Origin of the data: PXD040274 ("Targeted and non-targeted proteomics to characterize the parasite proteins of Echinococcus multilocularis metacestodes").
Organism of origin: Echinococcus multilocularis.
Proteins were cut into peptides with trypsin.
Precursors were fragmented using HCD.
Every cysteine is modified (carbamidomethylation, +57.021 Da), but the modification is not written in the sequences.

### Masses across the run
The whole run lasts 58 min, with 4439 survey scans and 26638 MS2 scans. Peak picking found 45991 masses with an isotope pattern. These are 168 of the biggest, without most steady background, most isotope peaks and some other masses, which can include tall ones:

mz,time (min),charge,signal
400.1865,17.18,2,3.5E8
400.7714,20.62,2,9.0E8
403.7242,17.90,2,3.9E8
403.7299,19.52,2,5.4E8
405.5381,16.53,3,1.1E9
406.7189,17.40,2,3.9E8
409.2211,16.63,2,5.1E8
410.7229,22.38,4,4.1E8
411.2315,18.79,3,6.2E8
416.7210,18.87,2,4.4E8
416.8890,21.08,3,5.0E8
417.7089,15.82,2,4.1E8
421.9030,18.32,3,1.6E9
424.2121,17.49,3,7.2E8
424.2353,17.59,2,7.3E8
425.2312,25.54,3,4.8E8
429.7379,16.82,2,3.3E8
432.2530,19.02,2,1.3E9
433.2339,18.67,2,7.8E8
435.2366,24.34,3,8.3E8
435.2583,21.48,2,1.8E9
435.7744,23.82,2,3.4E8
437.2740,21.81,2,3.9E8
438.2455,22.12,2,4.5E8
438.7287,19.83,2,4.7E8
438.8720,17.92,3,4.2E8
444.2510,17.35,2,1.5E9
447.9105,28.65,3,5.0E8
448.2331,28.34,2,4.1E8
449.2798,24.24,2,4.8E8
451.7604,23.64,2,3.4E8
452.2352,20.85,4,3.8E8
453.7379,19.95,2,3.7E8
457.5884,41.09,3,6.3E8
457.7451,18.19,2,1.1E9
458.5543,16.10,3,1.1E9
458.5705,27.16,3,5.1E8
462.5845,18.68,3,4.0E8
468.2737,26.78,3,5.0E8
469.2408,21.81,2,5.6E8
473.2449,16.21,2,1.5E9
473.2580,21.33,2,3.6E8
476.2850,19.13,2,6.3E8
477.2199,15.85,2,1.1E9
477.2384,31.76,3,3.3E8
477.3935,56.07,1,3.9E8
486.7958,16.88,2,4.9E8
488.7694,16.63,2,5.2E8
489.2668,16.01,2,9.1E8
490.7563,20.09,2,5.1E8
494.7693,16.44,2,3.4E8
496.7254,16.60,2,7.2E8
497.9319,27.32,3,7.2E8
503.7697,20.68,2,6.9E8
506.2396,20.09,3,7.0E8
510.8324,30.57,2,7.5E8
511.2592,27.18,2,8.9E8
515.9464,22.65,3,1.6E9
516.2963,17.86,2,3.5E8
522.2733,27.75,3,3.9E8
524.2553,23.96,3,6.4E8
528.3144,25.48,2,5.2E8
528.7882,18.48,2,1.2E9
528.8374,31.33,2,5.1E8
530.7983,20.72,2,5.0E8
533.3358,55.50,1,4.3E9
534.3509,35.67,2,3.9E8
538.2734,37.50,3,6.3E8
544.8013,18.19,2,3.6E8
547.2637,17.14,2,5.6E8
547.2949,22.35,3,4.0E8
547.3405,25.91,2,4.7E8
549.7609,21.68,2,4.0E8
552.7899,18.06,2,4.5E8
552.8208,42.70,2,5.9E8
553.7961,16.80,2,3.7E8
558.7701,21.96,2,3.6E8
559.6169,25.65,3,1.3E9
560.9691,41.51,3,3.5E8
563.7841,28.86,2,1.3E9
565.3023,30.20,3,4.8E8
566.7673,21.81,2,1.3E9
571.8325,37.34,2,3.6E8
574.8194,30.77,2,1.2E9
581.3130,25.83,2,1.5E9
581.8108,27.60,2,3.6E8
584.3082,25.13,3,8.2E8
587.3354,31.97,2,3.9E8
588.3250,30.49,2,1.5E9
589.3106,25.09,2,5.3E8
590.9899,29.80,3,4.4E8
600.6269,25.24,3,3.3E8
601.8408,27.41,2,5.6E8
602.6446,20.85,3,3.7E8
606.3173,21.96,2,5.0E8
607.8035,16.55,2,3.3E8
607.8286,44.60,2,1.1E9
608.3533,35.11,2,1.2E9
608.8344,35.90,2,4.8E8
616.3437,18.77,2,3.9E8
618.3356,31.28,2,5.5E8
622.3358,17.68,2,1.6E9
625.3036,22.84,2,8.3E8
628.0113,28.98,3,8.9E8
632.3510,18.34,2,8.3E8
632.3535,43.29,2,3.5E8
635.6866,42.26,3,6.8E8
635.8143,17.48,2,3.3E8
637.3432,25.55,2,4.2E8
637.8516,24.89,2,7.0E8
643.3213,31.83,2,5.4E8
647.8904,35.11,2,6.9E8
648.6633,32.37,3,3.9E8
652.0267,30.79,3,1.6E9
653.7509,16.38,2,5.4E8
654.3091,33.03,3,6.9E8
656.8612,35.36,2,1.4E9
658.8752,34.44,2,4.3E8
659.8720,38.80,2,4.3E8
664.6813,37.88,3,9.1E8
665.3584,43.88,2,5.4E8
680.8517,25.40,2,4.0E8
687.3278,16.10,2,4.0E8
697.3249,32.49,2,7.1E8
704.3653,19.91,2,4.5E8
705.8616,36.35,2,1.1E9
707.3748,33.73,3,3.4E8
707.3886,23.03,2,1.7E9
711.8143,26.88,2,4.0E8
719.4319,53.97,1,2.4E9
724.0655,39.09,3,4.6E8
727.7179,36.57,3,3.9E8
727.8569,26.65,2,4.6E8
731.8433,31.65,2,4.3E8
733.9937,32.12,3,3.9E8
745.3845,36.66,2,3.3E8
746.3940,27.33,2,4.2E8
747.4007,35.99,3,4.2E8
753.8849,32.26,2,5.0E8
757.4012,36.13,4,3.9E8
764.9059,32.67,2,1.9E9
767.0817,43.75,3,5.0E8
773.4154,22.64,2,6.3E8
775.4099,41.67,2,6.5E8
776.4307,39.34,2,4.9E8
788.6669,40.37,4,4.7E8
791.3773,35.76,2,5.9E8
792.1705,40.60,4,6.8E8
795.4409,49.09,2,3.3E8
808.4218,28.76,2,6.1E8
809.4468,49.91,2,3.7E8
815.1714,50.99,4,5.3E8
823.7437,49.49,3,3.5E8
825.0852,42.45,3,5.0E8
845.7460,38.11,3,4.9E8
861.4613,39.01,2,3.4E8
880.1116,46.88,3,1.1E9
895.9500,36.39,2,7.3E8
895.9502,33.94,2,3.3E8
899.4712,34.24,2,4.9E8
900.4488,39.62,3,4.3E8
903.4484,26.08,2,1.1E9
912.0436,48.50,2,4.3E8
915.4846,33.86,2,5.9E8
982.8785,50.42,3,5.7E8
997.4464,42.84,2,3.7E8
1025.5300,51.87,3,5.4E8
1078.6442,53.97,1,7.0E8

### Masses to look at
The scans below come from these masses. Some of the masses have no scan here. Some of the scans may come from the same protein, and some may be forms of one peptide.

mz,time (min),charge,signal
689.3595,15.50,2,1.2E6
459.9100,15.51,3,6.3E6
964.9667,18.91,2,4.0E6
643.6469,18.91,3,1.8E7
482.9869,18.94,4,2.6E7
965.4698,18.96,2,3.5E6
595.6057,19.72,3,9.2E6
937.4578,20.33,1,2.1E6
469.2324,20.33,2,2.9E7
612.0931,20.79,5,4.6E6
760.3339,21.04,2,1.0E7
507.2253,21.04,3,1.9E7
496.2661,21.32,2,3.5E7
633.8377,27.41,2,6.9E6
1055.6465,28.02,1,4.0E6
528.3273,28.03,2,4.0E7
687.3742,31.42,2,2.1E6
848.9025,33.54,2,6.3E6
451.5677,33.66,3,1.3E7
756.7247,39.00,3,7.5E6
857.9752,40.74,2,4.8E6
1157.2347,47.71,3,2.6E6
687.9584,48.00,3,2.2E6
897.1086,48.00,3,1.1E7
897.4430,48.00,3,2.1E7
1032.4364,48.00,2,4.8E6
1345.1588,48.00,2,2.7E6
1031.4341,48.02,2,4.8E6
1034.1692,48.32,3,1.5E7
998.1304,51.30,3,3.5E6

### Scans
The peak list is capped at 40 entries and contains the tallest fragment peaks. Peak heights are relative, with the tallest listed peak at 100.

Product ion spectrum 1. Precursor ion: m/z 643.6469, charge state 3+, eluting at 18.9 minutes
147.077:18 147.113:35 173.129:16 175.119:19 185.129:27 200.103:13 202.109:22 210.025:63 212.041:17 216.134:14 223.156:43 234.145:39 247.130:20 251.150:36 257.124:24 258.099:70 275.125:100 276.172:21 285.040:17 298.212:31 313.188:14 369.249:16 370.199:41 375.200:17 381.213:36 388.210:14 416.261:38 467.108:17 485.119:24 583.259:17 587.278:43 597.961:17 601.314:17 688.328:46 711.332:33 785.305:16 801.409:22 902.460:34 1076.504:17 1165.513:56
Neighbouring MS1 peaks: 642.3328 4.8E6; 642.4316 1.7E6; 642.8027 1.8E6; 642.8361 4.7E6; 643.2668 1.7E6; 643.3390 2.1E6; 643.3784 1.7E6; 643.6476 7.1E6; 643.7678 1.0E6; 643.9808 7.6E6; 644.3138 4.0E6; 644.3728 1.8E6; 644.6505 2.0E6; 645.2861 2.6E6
Peptide call: HHITFKPNNEGSADFSK
Probability: 90%
Explained peaks: y1 = 147.113; y2 = 234.145; y3 = 381.213; y7 = 711.332; y11 = 1165.513; y11++ = 583.259; y16+++ = 597.961; b2 = 275.125; b3 = 388.210; y2-H2O = 216.134; b3-H2O = 370.199; a2 = 247.130

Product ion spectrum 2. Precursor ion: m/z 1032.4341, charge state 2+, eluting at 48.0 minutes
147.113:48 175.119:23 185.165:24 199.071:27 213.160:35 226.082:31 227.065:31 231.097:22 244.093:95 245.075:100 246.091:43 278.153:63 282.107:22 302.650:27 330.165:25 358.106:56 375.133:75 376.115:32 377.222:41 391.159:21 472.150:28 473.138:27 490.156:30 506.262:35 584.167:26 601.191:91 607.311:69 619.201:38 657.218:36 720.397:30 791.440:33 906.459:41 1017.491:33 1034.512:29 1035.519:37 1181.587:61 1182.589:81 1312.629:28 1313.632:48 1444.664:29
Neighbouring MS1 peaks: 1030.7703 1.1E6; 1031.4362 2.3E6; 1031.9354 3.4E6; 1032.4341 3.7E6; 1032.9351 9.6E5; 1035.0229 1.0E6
Peptide call: EDMNEMMFQDALTEVMK isolated at M+2
Probability: 99%
Explained peaks: y1 = 147.113; y2 = 278.153; y3 = 377.222; y4 = 506.262; y5 = 607.311; y6 = 720.397; y7 = 791.440; y8 = 906.459; y9 = 1034.512; y10 = 1181.587; y11 = 1312.629; b2 = 245.075; b3 = 376.115; b4 = 490.156; b5 = 619.201; y9-NH3 = 1017.491; b2-H2O = 227.065; b3-H2O = 358.106; b4-H2O = 472.150; b4-NH3 = 473.138; b5-H2O = 601.191; int(NE-H2O) = 226.082; int(TE) = 231.097; int(NE) = 244.093; int(MN) = 246.091; int(TEV) = 330.165; int(MNE) = 375.133; int(FQD) = 391.159; y9 13C = 1035.519; y10 13C = 1182.589; y11 13C = 1313.632

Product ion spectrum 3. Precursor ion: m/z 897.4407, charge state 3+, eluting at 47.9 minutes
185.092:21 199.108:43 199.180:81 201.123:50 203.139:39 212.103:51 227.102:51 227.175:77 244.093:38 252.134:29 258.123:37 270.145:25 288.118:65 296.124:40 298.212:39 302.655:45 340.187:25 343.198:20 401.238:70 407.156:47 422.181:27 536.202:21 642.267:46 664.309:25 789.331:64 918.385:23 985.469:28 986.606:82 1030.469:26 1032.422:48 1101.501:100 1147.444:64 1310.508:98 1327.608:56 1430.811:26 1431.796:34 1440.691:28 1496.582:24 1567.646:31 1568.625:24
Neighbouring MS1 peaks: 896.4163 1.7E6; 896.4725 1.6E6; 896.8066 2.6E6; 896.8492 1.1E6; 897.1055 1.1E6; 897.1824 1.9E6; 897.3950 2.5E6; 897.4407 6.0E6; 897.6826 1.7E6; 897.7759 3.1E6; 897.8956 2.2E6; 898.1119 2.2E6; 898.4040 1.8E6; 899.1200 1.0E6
Peptide call: ASALASMFHGGAPEILSIEYQ[+0.9840]DPTAL
Probability: 50%
Other candidates: ASALASMFHGGAPEILSIEYQDPTAL isolated at M+1 (40%)
Explained peaks (top candidate): y2 = 203.139; y4 = 401.238; b4 = 343.198; b11 = 1030.469; b12 = 1101.501; b14 = 1327.608; b14++ = 664.309; b15 = 1440.691; b3-H2O = 212.103; int(PTA-H2O) = 252.134; int(PTA) = 270.145; int(PEI) = 340.187

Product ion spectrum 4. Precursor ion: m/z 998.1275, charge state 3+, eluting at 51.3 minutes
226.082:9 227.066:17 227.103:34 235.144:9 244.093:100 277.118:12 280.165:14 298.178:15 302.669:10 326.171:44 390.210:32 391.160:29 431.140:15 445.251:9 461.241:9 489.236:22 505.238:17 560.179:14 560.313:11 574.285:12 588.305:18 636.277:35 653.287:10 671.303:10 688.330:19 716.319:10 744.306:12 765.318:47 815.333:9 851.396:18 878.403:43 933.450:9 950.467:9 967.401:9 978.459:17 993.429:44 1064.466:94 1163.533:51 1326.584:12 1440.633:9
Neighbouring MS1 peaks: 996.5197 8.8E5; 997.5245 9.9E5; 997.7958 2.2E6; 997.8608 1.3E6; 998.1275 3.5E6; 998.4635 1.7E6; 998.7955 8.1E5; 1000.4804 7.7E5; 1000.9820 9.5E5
Peptide call: DQFPEVYVPTVFENYVADIEMDNTR isolated at M+1
Probability: 95%
Explained peaks: y3 = 390.210; y4 = 505.238; y5 = 636.277; y6 = 765.318; y7 = 878.403; y8 = 993.429; y9 = 1064.466; y10 = 1163.533; y12 = 1440.633; b2 = 244.093; b3 = 391.160; b6 = 716.319; b8 = 978.459; b2-H2O = 226.082; b2-NH3 = 227.066; a6 = 688.330; int(PE) = 227.103; int(FE) = 277.118; int(VPT-H2O) = 280.165; int(VPT) = 298.178; int(PEV) = 326.171; int(YVPT) = 461.241; int(PEVY) = 489.236; int(PTVFE) = 574.285; int(PEVYV) = 588.305

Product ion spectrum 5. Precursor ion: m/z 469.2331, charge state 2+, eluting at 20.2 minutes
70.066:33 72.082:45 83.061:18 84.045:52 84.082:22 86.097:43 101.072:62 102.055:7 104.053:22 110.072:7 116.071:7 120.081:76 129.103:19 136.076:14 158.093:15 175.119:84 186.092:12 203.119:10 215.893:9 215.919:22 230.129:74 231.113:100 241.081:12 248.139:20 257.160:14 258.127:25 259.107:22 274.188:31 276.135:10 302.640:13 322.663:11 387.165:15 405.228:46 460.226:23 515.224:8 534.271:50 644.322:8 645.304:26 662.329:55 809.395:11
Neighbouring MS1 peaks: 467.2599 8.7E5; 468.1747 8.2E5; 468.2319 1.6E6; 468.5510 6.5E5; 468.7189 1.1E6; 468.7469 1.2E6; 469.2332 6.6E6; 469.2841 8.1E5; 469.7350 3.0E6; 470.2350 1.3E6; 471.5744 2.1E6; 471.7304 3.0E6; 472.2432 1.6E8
Peptide call: QFQEMVR
Probability: 99%
Explained peaks: y1 = 175.119; y2 = 274.188; y3 = 405.228; y4 = 534.271; y5 = 662.329; y6 = 809.395; b2 = 276.135; y1-NH3 = 158.093; y2-NH3 = 257.160; y5-H2O = 644.322; y5-NH3 = 645.304; y5-H2O++ = 322.663; b2-H2O = 258.127; b2-NH3 = 259.107; b3-NH3 = 387.165; b4-H2O = 515.224; a1 = 101.072; a2 = 248.139; p-H2O++ = 460.226; Imm-V = 72.082; Imm-E-H2O = 84.045; Imm-E = 102.055; Imm-M = 104.053; Imm-F = 120.081

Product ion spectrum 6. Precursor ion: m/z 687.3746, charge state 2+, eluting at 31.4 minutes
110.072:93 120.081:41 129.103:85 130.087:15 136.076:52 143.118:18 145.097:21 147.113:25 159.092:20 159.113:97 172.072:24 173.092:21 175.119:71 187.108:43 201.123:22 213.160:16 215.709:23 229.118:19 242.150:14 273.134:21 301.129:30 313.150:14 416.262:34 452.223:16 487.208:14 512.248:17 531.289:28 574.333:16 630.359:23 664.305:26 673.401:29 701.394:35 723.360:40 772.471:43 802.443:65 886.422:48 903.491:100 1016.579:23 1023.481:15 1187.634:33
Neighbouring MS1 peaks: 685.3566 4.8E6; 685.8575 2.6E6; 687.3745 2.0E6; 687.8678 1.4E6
Peptide call: SVGNLTTAVDQLR
Probability: 99%
Explained peaks: y1 = 175.119; y3 = 416.262; y4 = 531.289; y5 = 630.359; y6 = 701.394; y7 = 802.443; y8 = 903.491; y9 = 1016.579; y11 = 1187.634; b2 = 187.108; a2 = 159.113

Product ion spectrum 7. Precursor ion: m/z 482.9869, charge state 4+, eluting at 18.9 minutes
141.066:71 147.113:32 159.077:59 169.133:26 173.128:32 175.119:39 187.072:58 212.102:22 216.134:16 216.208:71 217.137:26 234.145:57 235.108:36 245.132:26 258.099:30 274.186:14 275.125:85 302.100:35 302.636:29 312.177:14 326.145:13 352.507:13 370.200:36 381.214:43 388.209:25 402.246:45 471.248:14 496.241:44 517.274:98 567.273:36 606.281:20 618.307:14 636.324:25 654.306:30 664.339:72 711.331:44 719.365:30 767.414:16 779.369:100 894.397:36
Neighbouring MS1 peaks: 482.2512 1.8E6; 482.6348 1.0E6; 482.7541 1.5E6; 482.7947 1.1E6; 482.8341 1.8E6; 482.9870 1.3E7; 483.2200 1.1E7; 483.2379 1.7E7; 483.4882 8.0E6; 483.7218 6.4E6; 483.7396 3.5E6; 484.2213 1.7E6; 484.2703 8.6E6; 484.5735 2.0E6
The same neutral mass as scan 1, at another charge and at about the same time. Recurring here: that scan's b2, b3, y1, y2, y3 and y7.
Peptide call: HHITFKPNNEGSADFSK
Probability: 99%
Explained peaks: y1 = 147.113; y2 = 234.145; y3 = 381.214; y4 = 496.241; y5 = 567.273; y6 = 654.306; y7 = 711.331; b2 = 275.125; b3 = 388.209; b4++ = 245.132; b5 = 636.324; y2-H2O = 216.134; b3-H2O = 370.200; b4-H2O = 471.248; int(PNN) = 326.145
Another precursor seems to contribute: ADDFDQVR [z=2] - y1 = 175.119; b2 = 187.072; y2 = 274.186; b3 = 302.100; y3 = 402.246; y4 = 517.274; y5 = 664.339; y6 = 779.369; y7 = 894.397

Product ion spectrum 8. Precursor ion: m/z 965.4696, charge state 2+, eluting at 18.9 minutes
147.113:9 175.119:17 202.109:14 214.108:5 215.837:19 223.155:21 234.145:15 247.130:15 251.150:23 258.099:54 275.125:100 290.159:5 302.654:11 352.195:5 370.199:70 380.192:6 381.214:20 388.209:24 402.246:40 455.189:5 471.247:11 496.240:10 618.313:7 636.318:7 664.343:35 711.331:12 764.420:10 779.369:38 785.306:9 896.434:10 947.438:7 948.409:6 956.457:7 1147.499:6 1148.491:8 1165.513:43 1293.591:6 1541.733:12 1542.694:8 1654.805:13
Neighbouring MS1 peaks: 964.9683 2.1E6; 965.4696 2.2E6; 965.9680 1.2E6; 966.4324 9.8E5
Peptide call: HHITFKPNNEGSADFSK isolated at M+1
Probability: 99%
Explained peaks: y1 = 147.113; y2 = 234.145; y3 = 381.214; y4 = 496.240; y7 = 711.331; y11 = 1165.513; y14 = 1541.733; y15 = 1654.805; y16++ = 896.434; b2 = 275.125; b3 = 388.209; b5 = 636.318; b6 = 764.420; y11-H2O = 1147.499; y11-NH3 = 1148.491; b3-H2O = 370.199; b4-H2O = 471.247; b5-H2O = 618.313; a2 = 247.130; p-NH3++ = 956.457; int(HI-CO) = 223.155; int(HI) = 251.150; int(HIT) = 352.195; int(PNNE) = 455.189

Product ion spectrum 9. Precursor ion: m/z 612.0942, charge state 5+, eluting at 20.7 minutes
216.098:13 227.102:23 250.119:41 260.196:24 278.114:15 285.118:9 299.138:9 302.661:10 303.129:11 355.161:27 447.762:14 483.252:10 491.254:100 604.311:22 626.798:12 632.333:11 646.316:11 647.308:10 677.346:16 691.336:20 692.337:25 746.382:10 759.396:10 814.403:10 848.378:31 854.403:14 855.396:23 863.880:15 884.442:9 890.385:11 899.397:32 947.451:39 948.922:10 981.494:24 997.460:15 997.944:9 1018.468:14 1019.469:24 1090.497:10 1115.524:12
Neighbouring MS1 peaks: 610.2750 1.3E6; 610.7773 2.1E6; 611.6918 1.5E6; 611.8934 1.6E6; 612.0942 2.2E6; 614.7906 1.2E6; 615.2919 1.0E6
Peptide call: not identified

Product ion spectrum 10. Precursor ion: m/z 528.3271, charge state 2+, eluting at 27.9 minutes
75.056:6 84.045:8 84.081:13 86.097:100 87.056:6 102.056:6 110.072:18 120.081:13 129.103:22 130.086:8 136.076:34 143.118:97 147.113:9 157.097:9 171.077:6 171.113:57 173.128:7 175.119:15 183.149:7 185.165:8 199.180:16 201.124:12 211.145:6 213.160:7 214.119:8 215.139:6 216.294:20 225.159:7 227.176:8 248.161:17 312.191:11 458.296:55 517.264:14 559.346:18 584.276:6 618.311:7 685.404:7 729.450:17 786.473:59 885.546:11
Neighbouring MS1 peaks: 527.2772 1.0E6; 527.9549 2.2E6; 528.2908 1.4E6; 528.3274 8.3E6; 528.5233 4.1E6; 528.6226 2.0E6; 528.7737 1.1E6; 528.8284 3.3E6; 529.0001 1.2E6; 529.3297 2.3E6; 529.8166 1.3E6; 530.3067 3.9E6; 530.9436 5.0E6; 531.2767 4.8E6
Peptide call: GIVGGITPITK
Probability: 99%
Explained peaks: y1 = 147.113; y2 = 248.161; y4 = 458.296; y5 = 559.346; y7 = 729.450; y8 = 786.473; y9 = 885.546; b2 = 171.113; y1-H2O = 129.103; y1-NH3 = 130.086; a2 = 143.118; int(VG) = 157.097; int(PI-CO) = 183.149; int(IV-CO) = 185.165; int(PI) = 211.145; int(IV) = 213.160; int(VGG) = 214.119; int(IT) = 215.139; int(ITP) = 312.191; Imm-K-NH3 = 84.081; Imm-L/I = 86.097

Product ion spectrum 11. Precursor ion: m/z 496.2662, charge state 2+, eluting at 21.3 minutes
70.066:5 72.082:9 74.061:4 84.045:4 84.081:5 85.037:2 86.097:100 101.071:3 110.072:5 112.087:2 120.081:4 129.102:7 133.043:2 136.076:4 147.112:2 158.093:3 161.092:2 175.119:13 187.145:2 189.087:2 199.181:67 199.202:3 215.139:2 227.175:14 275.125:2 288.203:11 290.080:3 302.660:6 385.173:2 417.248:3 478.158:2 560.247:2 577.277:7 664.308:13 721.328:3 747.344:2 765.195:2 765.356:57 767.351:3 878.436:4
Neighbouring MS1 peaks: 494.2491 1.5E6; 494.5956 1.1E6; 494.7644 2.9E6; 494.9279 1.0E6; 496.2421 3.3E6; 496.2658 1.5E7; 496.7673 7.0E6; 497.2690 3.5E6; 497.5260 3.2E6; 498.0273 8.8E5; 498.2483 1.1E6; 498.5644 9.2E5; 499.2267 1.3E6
Peptide call: LITSCELR
Probability: 99%
Explained peaks: y1 = 175.119; y2 = 288.203; y3 = 417.248; y4 = 577.277; y5 = 664.308; y6 = 765.356; y7 = 878.436; b2 = 227.175; y1-NH3 = 158.093; y4-NH3 = 560.247; y6-H2O = 747.344; a2 = 199.181; int(TS-CO) = 161.092; int(IT-CO) = 187.145; int(TS) = 189.087; int(IT) = 215.139; int(CE) = 290.080; int(TSCE) = 478.158; Imm-T = 74.061; Imm-E-H2O = 84.045; Imm-L/I = 86.097; Imm-R-NH3 = 112.087; Imm-C(cam) = 133.043

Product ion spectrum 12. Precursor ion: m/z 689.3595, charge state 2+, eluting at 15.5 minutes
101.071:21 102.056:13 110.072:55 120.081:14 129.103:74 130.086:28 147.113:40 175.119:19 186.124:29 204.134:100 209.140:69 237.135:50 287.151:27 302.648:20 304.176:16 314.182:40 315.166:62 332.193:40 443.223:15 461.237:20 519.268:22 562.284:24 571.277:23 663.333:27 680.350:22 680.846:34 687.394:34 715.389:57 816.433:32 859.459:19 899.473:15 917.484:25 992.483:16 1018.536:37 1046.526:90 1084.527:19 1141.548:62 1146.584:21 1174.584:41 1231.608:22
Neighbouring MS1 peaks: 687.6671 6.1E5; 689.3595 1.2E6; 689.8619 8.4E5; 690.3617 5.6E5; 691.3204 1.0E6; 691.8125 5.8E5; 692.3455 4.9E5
Peptide call: FRQSPVTTEQGK
Probability: 99%
Explained peaks: y1 = 147.113; y2 = 204.134; y3 = 332.193; y4 = 461.237; y5 = 562.284; y6 = 663.333; y8 = 859.459; b2 = 304.176; b4 = 519.268; b6 = 715.389; b7 = 816.433; b8 = 917.484; b9 = 1046.526; b10 = 1174.584; b11 = 1231.608; y1-H2O = 129.103; y1-NH3 = 130.086; y2-H2O = 186.124; y3-H2O = 314.182; y3-NH3 = 315.166; y4-H2O = 443.223; b2-NH3 = 287.151; b8-H2O = 899.473; a6 = 687.394; a9 = 1018.536; a10 = 1146.584; p-H2O++ = 680.350; p-NH3++ = 680.846; Imm-Q = 101.071; Imm-E = 102.056; Imm-F = 120.081

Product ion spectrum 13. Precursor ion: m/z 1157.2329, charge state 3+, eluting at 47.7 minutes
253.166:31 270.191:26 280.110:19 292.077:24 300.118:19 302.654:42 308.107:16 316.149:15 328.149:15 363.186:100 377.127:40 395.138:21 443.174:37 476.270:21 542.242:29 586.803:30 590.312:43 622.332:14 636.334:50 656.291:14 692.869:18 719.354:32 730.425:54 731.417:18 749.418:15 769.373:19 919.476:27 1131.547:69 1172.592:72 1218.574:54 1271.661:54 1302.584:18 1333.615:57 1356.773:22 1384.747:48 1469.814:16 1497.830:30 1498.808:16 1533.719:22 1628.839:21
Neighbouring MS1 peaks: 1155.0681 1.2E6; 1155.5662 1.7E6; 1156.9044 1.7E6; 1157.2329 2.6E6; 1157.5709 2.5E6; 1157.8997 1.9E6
Peptide call: LRPLSYPETDVILMCFSIDSPDSLENISEK isolated at M+1
Probability: 99%
Explained peaks: y3 = 363.186; y4 = 476.270; y5 = 590.312; y6 = 719.354; y8 = 919.476; y10 = 1131.547; y11 = 1218.574; y12 = 1333.615; y14 = 1533.719; b2 = 270.191; b6 = 730.425; b10 = 1172.592; b10++ = 586.803; b11 = 1271.661; b11++ = 636.334; b12 = 1384.747; b12++ = 692.869; b13 = 1497.830; b13++ = 749.418; b2-NH3 = 253.166; int(CF-CO) = 280.110; int(MC) = 292.077; int(DSP) = 300.118; int(CF) = 308.107; int(TDV) = 316.149; int(PET) = 328.149; int(CFS-H2O) = 377.127; int(CFS) = 395.138; int(PETD) = 443.174; int(PETDV) = 542.242; int(PDSLEN) = 656.291

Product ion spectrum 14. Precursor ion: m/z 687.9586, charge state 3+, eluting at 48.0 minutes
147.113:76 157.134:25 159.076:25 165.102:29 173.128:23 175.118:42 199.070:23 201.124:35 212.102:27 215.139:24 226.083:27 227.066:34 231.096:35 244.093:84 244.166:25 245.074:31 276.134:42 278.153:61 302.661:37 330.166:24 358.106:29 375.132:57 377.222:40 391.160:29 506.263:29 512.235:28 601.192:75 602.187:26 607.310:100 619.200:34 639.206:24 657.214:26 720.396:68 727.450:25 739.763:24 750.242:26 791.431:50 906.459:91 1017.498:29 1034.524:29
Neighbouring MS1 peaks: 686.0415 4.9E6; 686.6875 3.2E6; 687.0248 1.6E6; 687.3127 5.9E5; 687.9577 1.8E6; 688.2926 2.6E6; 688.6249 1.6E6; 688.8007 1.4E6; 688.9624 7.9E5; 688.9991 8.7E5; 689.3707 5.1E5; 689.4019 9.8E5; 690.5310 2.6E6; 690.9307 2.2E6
Peptide call: EDMNEMMFQDALTEVMK
Probability: 99%
Explained peaks: y1 = 147.113; y2 = 278.153; y3 = 377.222; y4 = 506.263; y5 = 607.310; y6 = 720.396; y7 = 791.431; y8 = 906.459; y9 = 1034.524; b2 = 245.074; b5 = 619.200; b6 = 750.242; y9-NH3 = 1017.498; b2-H2O = 227.066; b3-H2O = 358.106; b5-H2O = 601.192; int(LT) = 215.139; int(NE-H2O) = 226.083; int(TE) = 231.096; int(NE) = 244.093; int(FQ) = 276.134; int(TEV) = 330.166; int(MNE) = 375.132; int(FQD) = 391.160

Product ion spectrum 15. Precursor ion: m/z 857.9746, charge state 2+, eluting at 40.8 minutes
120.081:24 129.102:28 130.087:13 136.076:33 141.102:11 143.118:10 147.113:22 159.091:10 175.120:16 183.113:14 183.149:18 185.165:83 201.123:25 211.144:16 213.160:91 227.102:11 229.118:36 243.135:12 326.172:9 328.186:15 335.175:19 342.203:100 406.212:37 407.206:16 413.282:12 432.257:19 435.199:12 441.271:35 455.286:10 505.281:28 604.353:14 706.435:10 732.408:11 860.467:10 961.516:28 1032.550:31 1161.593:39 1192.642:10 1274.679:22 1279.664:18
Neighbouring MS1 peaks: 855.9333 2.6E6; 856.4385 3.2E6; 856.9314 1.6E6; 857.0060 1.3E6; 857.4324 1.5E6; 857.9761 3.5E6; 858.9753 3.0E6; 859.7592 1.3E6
Peptide call: LVEVIEATQQVVAGMK
Probability: 99%
Explained peaks: y1 = 147.113; y3 = 335.175; y4 = 406.212; y5 = 505.281; y6 = 604.353; y7 = 732.408; y8 = 860.467; y9 = 961.516; y10 = 1032.550; y11 = 1161.593; y12 = 1274.679; b2 = 213.160; b3 = 342.203; b4 = 441.271; y1-H2O = 129.102; y1-NH3 = 130.087; a2 = 185.165; int(VE-CO) = 201.123; int(VE) = 229.118; int(IE) = 243.135; int(VEV) = 328.186

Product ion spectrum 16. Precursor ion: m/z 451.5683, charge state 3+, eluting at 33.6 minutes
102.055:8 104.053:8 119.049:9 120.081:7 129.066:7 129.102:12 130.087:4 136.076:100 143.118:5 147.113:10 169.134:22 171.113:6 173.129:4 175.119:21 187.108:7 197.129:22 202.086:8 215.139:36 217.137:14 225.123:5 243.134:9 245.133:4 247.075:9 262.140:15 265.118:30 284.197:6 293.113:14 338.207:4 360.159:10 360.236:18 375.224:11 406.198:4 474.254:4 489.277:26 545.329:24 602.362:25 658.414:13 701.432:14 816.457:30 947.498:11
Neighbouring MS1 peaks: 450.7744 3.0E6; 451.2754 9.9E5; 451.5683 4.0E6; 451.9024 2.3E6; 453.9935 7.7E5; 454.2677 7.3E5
Peptide call: YELMDVIEGKR
Probability: 99%
Explained peaks: y1 = 175.119; y3 = 360.236; y4 = 489.277; y5 = 602.362; y6 = 701.432; y7 = 816.457; y8 = 947.498; y8++ = 474.254; b2 = 293.113; b3 = 406.198; a2 = 265.118; int(EL-CO) = 215.139; int(LM-CO) = 217.137; int(EL-H2O) = 225.123; int(EL) = 243.134; int(LM) = 245.133; int(MD) = 247.075; int(LMD) = 360.159; Imm-E = 102.055; Imm-M = 104.053; Imm-Y = 136.076

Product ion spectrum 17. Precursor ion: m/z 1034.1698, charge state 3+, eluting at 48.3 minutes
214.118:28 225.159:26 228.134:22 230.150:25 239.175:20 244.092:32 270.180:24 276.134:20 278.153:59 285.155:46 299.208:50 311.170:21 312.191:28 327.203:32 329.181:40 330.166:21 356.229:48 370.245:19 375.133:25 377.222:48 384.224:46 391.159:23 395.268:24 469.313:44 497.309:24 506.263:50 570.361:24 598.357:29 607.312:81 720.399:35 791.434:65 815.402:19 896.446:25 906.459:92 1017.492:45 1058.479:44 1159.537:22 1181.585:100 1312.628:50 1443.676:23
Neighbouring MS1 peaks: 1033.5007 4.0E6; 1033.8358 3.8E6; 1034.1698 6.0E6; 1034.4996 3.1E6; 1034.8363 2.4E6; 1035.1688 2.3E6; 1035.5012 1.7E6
Peptide call: GIVGGITPITKEDMNEMMFQDALTEVMK isolated at M+2
Probability: 90%
Other candidates: GIVGGITPITKEDMN[+0.9840]EMMFQDALTEVMK isolated at M+1 (5%)
Explained peaks (top candidate): y2 = 278.153; y3 = 377.222; y4 = 506.263; y5 = 607.312; y6 = 720.399; y7 = 791.434; y8 = 906.459; y10 = 1181.585; y11 = 1312.628; y12 = 1443.676; b3 = 270.180; b4 = 327.203; b5 = 384.224; b6 = 497.309; b7 = 598.357; y9-NH3 = 1017.492; a4 = 299.208; a5 = 356.229; a6 = 469.313; a7 = 570.361; int(VGG) = 214.118; int(GGI) = 228.134; int(TK) = 230.150; int(NE) = 244.092; int(FQ) = 276.134; int(ITP) = 312.191; int(GGIT) = 329.181; int(TEV) = 330.166; int(MNE) = 375.133; int(FQD) = 391.159

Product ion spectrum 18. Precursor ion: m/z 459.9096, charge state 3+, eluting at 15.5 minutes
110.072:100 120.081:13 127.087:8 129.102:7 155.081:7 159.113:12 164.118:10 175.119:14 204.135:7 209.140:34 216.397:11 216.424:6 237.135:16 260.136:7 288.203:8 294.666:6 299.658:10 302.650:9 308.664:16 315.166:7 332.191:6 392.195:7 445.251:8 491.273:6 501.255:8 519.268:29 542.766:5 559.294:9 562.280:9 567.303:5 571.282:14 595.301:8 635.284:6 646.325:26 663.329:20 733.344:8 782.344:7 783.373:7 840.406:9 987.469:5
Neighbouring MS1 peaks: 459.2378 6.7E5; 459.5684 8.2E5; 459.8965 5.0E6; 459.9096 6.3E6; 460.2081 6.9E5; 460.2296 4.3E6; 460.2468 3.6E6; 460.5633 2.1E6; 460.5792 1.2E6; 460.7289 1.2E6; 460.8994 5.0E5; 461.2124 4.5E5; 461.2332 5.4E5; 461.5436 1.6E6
The same neutral mass as scan 12, in a different charge state and at about the same time. The peaks in common include that scan's b4, y2, y3, y5 and y6.
Peptide call: FRQSPVTTEQGK
Probability: 99%
Explained peaks: y2 = 204.135; y3 = 332.191; y5 = 562.280; y6 = 663.329; b4 = 519.268; b4++ = 260.136; b5++ = 308.664; y1-H2O = 129.102; y3-NH3 = 315.166; b4-H2O = 501.255; b5-H2O++ = 299.658; a4 = 491.273; Imm-F = 120.081

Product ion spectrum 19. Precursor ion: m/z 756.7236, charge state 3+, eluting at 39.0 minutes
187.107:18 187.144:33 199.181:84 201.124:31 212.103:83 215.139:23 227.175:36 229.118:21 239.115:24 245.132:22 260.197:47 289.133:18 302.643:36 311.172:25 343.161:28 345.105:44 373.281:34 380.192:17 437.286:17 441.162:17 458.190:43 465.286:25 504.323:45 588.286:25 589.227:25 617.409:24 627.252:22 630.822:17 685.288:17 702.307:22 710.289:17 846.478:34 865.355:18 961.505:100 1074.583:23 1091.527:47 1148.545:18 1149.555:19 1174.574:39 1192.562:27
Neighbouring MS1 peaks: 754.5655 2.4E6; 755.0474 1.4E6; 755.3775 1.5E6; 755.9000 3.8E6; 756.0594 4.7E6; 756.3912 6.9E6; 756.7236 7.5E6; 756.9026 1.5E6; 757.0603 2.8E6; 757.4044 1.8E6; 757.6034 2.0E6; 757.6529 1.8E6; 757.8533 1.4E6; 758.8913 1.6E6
Peptide call: no confident match

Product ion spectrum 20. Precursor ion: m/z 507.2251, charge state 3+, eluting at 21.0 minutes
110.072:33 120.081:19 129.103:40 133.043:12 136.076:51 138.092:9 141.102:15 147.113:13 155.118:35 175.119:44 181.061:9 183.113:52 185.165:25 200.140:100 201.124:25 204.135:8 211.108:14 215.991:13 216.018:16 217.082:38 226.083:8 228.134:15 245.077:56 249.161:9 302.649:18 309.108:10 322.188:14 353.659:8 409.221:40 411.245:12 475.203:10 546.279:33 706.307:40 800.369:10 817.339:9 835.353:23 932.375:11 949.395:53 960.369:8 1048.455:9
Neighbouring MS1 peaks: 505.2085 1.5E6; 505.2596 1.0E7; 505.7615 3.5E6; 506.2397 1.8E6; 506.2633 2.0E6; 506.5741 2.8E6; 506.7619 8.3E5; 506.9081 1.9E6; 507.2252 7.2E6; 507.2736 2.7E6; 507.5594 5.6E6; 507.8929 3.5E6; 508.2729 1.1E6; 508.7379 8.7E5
Peptide call: NLDEVNECHSFR
Probability: 99%
Explained peaks: y1 = 175.119; y2 = 322.188; y3 = 409.221; y4 = 546.279; y5 = 706.307; y5++ = 353.659; y6 = 835.353; y7 = 949.395; y7++ = 475.203; y8 = 1048.455; b2 = 228.134; y6-H2O = 817.339; y7-NH3 = 932.375; b2-NH3 = 211.108; a2 = 200.140; int(DE-CO) = 217.082; int(DE) = 245.077; Imm-H = 110.072; Imm-F = 120.081; Imm-C(cam) = 133.043

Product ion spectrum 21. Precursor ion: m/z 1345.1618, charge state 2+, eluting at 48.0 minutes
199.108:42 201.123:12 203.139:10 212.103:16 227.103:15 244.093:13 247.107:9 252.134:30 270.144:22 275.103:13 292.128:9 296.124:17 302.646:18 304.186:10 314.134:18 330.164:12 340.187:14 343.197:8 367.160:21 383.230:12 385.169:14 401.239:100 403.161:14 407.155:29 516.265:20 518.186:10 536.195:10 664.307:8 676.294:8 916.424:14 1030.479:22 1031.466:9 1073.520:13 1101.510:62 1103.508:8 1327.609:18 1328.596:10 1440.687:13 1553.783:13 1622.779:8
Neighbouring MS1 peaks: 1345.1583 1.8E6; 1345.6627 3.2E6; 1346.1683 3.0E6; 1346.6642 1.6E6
Peptide call: ASALASMFHGGAPEILSIEYQDPTAL
Probability: 90%
Explained peaks: y2 = 203.139; y3 = 304.186; y4 = 401.239; y5 = 516.265; b4 = 343.197; b9 = 916.424; b11 = 1030.479; b12 = 1101.510; b14 = 1327.609; b14++ = 664.307; b15 = 1440.687; b16 = 1553.783; y4-H2O = 383.230; b3-H2O = 212.103; a12 = 1073.520; int(PT) = 199.108; int(LS) = 201.123; int(PE) = 227.103; int(QD) = 244.093; int(PTA-H2O) = 252.134; int(PTA) = 270.144; int(YQ) = 292.128; int(DPT-H2O) = 296.124; int(DPT) = 314.134; int(SIE) = 330.164; int(PEI) = 340.187; int(DPTA) = 385.169; int(YQD) = 407.155; int(EYQD) = 536.195

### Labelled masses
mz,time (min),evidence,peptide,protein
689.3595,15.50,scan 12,FRQSPVTTEQGK,Transforming protein RhoA (A0A087W227)
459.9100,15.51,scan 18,FRQSPVTTEQGK,Transforming protein RhoA (A0A087W227)
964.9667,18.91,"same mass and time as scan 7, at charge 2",HHITFKPNNEGSADFSK,Proteinase inhibitor I25 cystatin (A0A068Y8P6)
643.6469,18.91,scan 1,HHITFKPNNEGSADFSK,Proteinase inhibitor I25 cystatin (A0A068Y8P6)
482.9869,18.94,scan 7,HHITFKPNNEGSADFSK,Proteinase inhibitor I25 cystatin (A0A068Y8P6)
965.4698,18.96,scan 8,HHITFKPNNEGSADFSK isolated at M+1,Proteinase inhibitor I25 cystatin (A0A068Y8P6)
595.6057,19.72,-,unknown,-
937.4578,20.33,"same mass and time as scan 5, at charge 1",QFQEMVR,Proteinase inhibitor I25 cystatin (A0A068Y8P6)
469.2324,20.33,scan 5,QFQEMVR,Proteinase inhibitor I25 cystatin (A0A068Y8P6)
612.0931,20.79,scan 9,unknown,-
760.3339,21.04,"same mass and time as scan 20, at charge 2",NLDEVNECHSFR,Proteinase inhibitor I25 cystatin (A0A068Y8P6)
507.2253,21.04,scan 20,NLDEVNECHSFR,Proteinase inhibitor I25 cystatin (A0A068Y8P6)
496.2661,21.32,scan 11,LITSCELR,Proteinase inhibitor I25 cystatin (A0A068Y8P6)
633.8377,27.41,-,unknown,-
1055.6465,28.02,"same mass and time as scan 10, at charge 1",GIVGGITPITK,Proteinase inhibitor I25 cystatin (A0A068Y8P6)
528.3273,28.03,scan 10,GIVGGITPITK,Proteinase inhibitor I25 cystatin (A0A068Y8P6)
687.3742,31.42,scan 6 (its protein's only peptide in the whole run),SVGNLTTAVDQLR,U3 small nucleolar RNA associated protein 18 (A0A068Y8E4) (rests on one peptide)
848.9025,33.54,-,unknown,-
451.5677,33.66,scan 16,YELMDVIEGKR,Proteinase inhibitor I25 cystatin (A0A068Y8P6)
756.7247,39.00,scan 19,unknown,-
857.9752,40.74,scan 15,LVEVIEATQQVVAGMK,Proteinase inhibitor I25 cystatin (A0A068Y8P6)
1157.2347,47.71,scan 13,LRPLSYPETDVILMCFSIDSPDSLENISEK isolated at M+1,Transforming protein RhoA (A0A087W227)
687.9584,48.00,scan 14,EDMNEMMFQDALTEVMK,Proteinase inhibitor I25 cystatin (A0A068Y8P6)
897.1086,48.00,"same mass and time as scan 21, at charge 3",ASALASMFHGGAPEILSIEYQDPTAL,Proteinase inhibitor I25 cystatin (A0A068Y8P6)
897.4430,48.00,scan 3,ASALASMFHGGAPEILSIEYQ[+0.9840]DPTAL (uncertain),Proteinase inhibitor I25 cystatin (A0A068Y8P6)
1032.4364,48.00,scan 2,EDMNEMMFQDALTEVMK isolated at M+2,Proteinase inhibitor I25 cystatin (A0A068Y8P6)
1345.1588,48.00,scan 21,ASALASMFHGGAPEILSIEYQDPTAL,Proteinase inhibitor I25 cystatin (A0A068Y8P6)
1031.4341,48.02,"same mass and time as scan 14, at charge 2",EDMNEMMFQDALTEVMK,Proteinase inhibitor I25 cystatin (A0A068Y8P6)
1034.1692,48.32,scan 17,GIVGGITPITKEDMNEMMFQDALTEVMK isolated at M+2,Proteinase inhibitor I25 cystatin (A0A068Y8P6)
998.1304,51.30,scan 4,DQFPEVYVPTVFENYVADIEMDNTR isolated at M+1,Transforming protein RhoA (A0A087W227)

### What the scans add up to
- Scans 1, 2, 3, 5, 7, 8, 10, 11, 14, 15, 16, 17, 20 and 21: 10 peptides of Proteinase inhibitor I25 cystatin (EmuJ_000849600, A0A068Y8P6). These scans cover residues 33-88, 135-151, 155-162, 176-182, 198-208 and 249-274 of its 274 residues.
- Scans 4, 12, 13 and 18: 3 peptides of Transforming protein RhoA (EmuJ_000246600, A0A087W227). These scans cover residues 30-54, 71-100 and 136-147 of its 235 residues.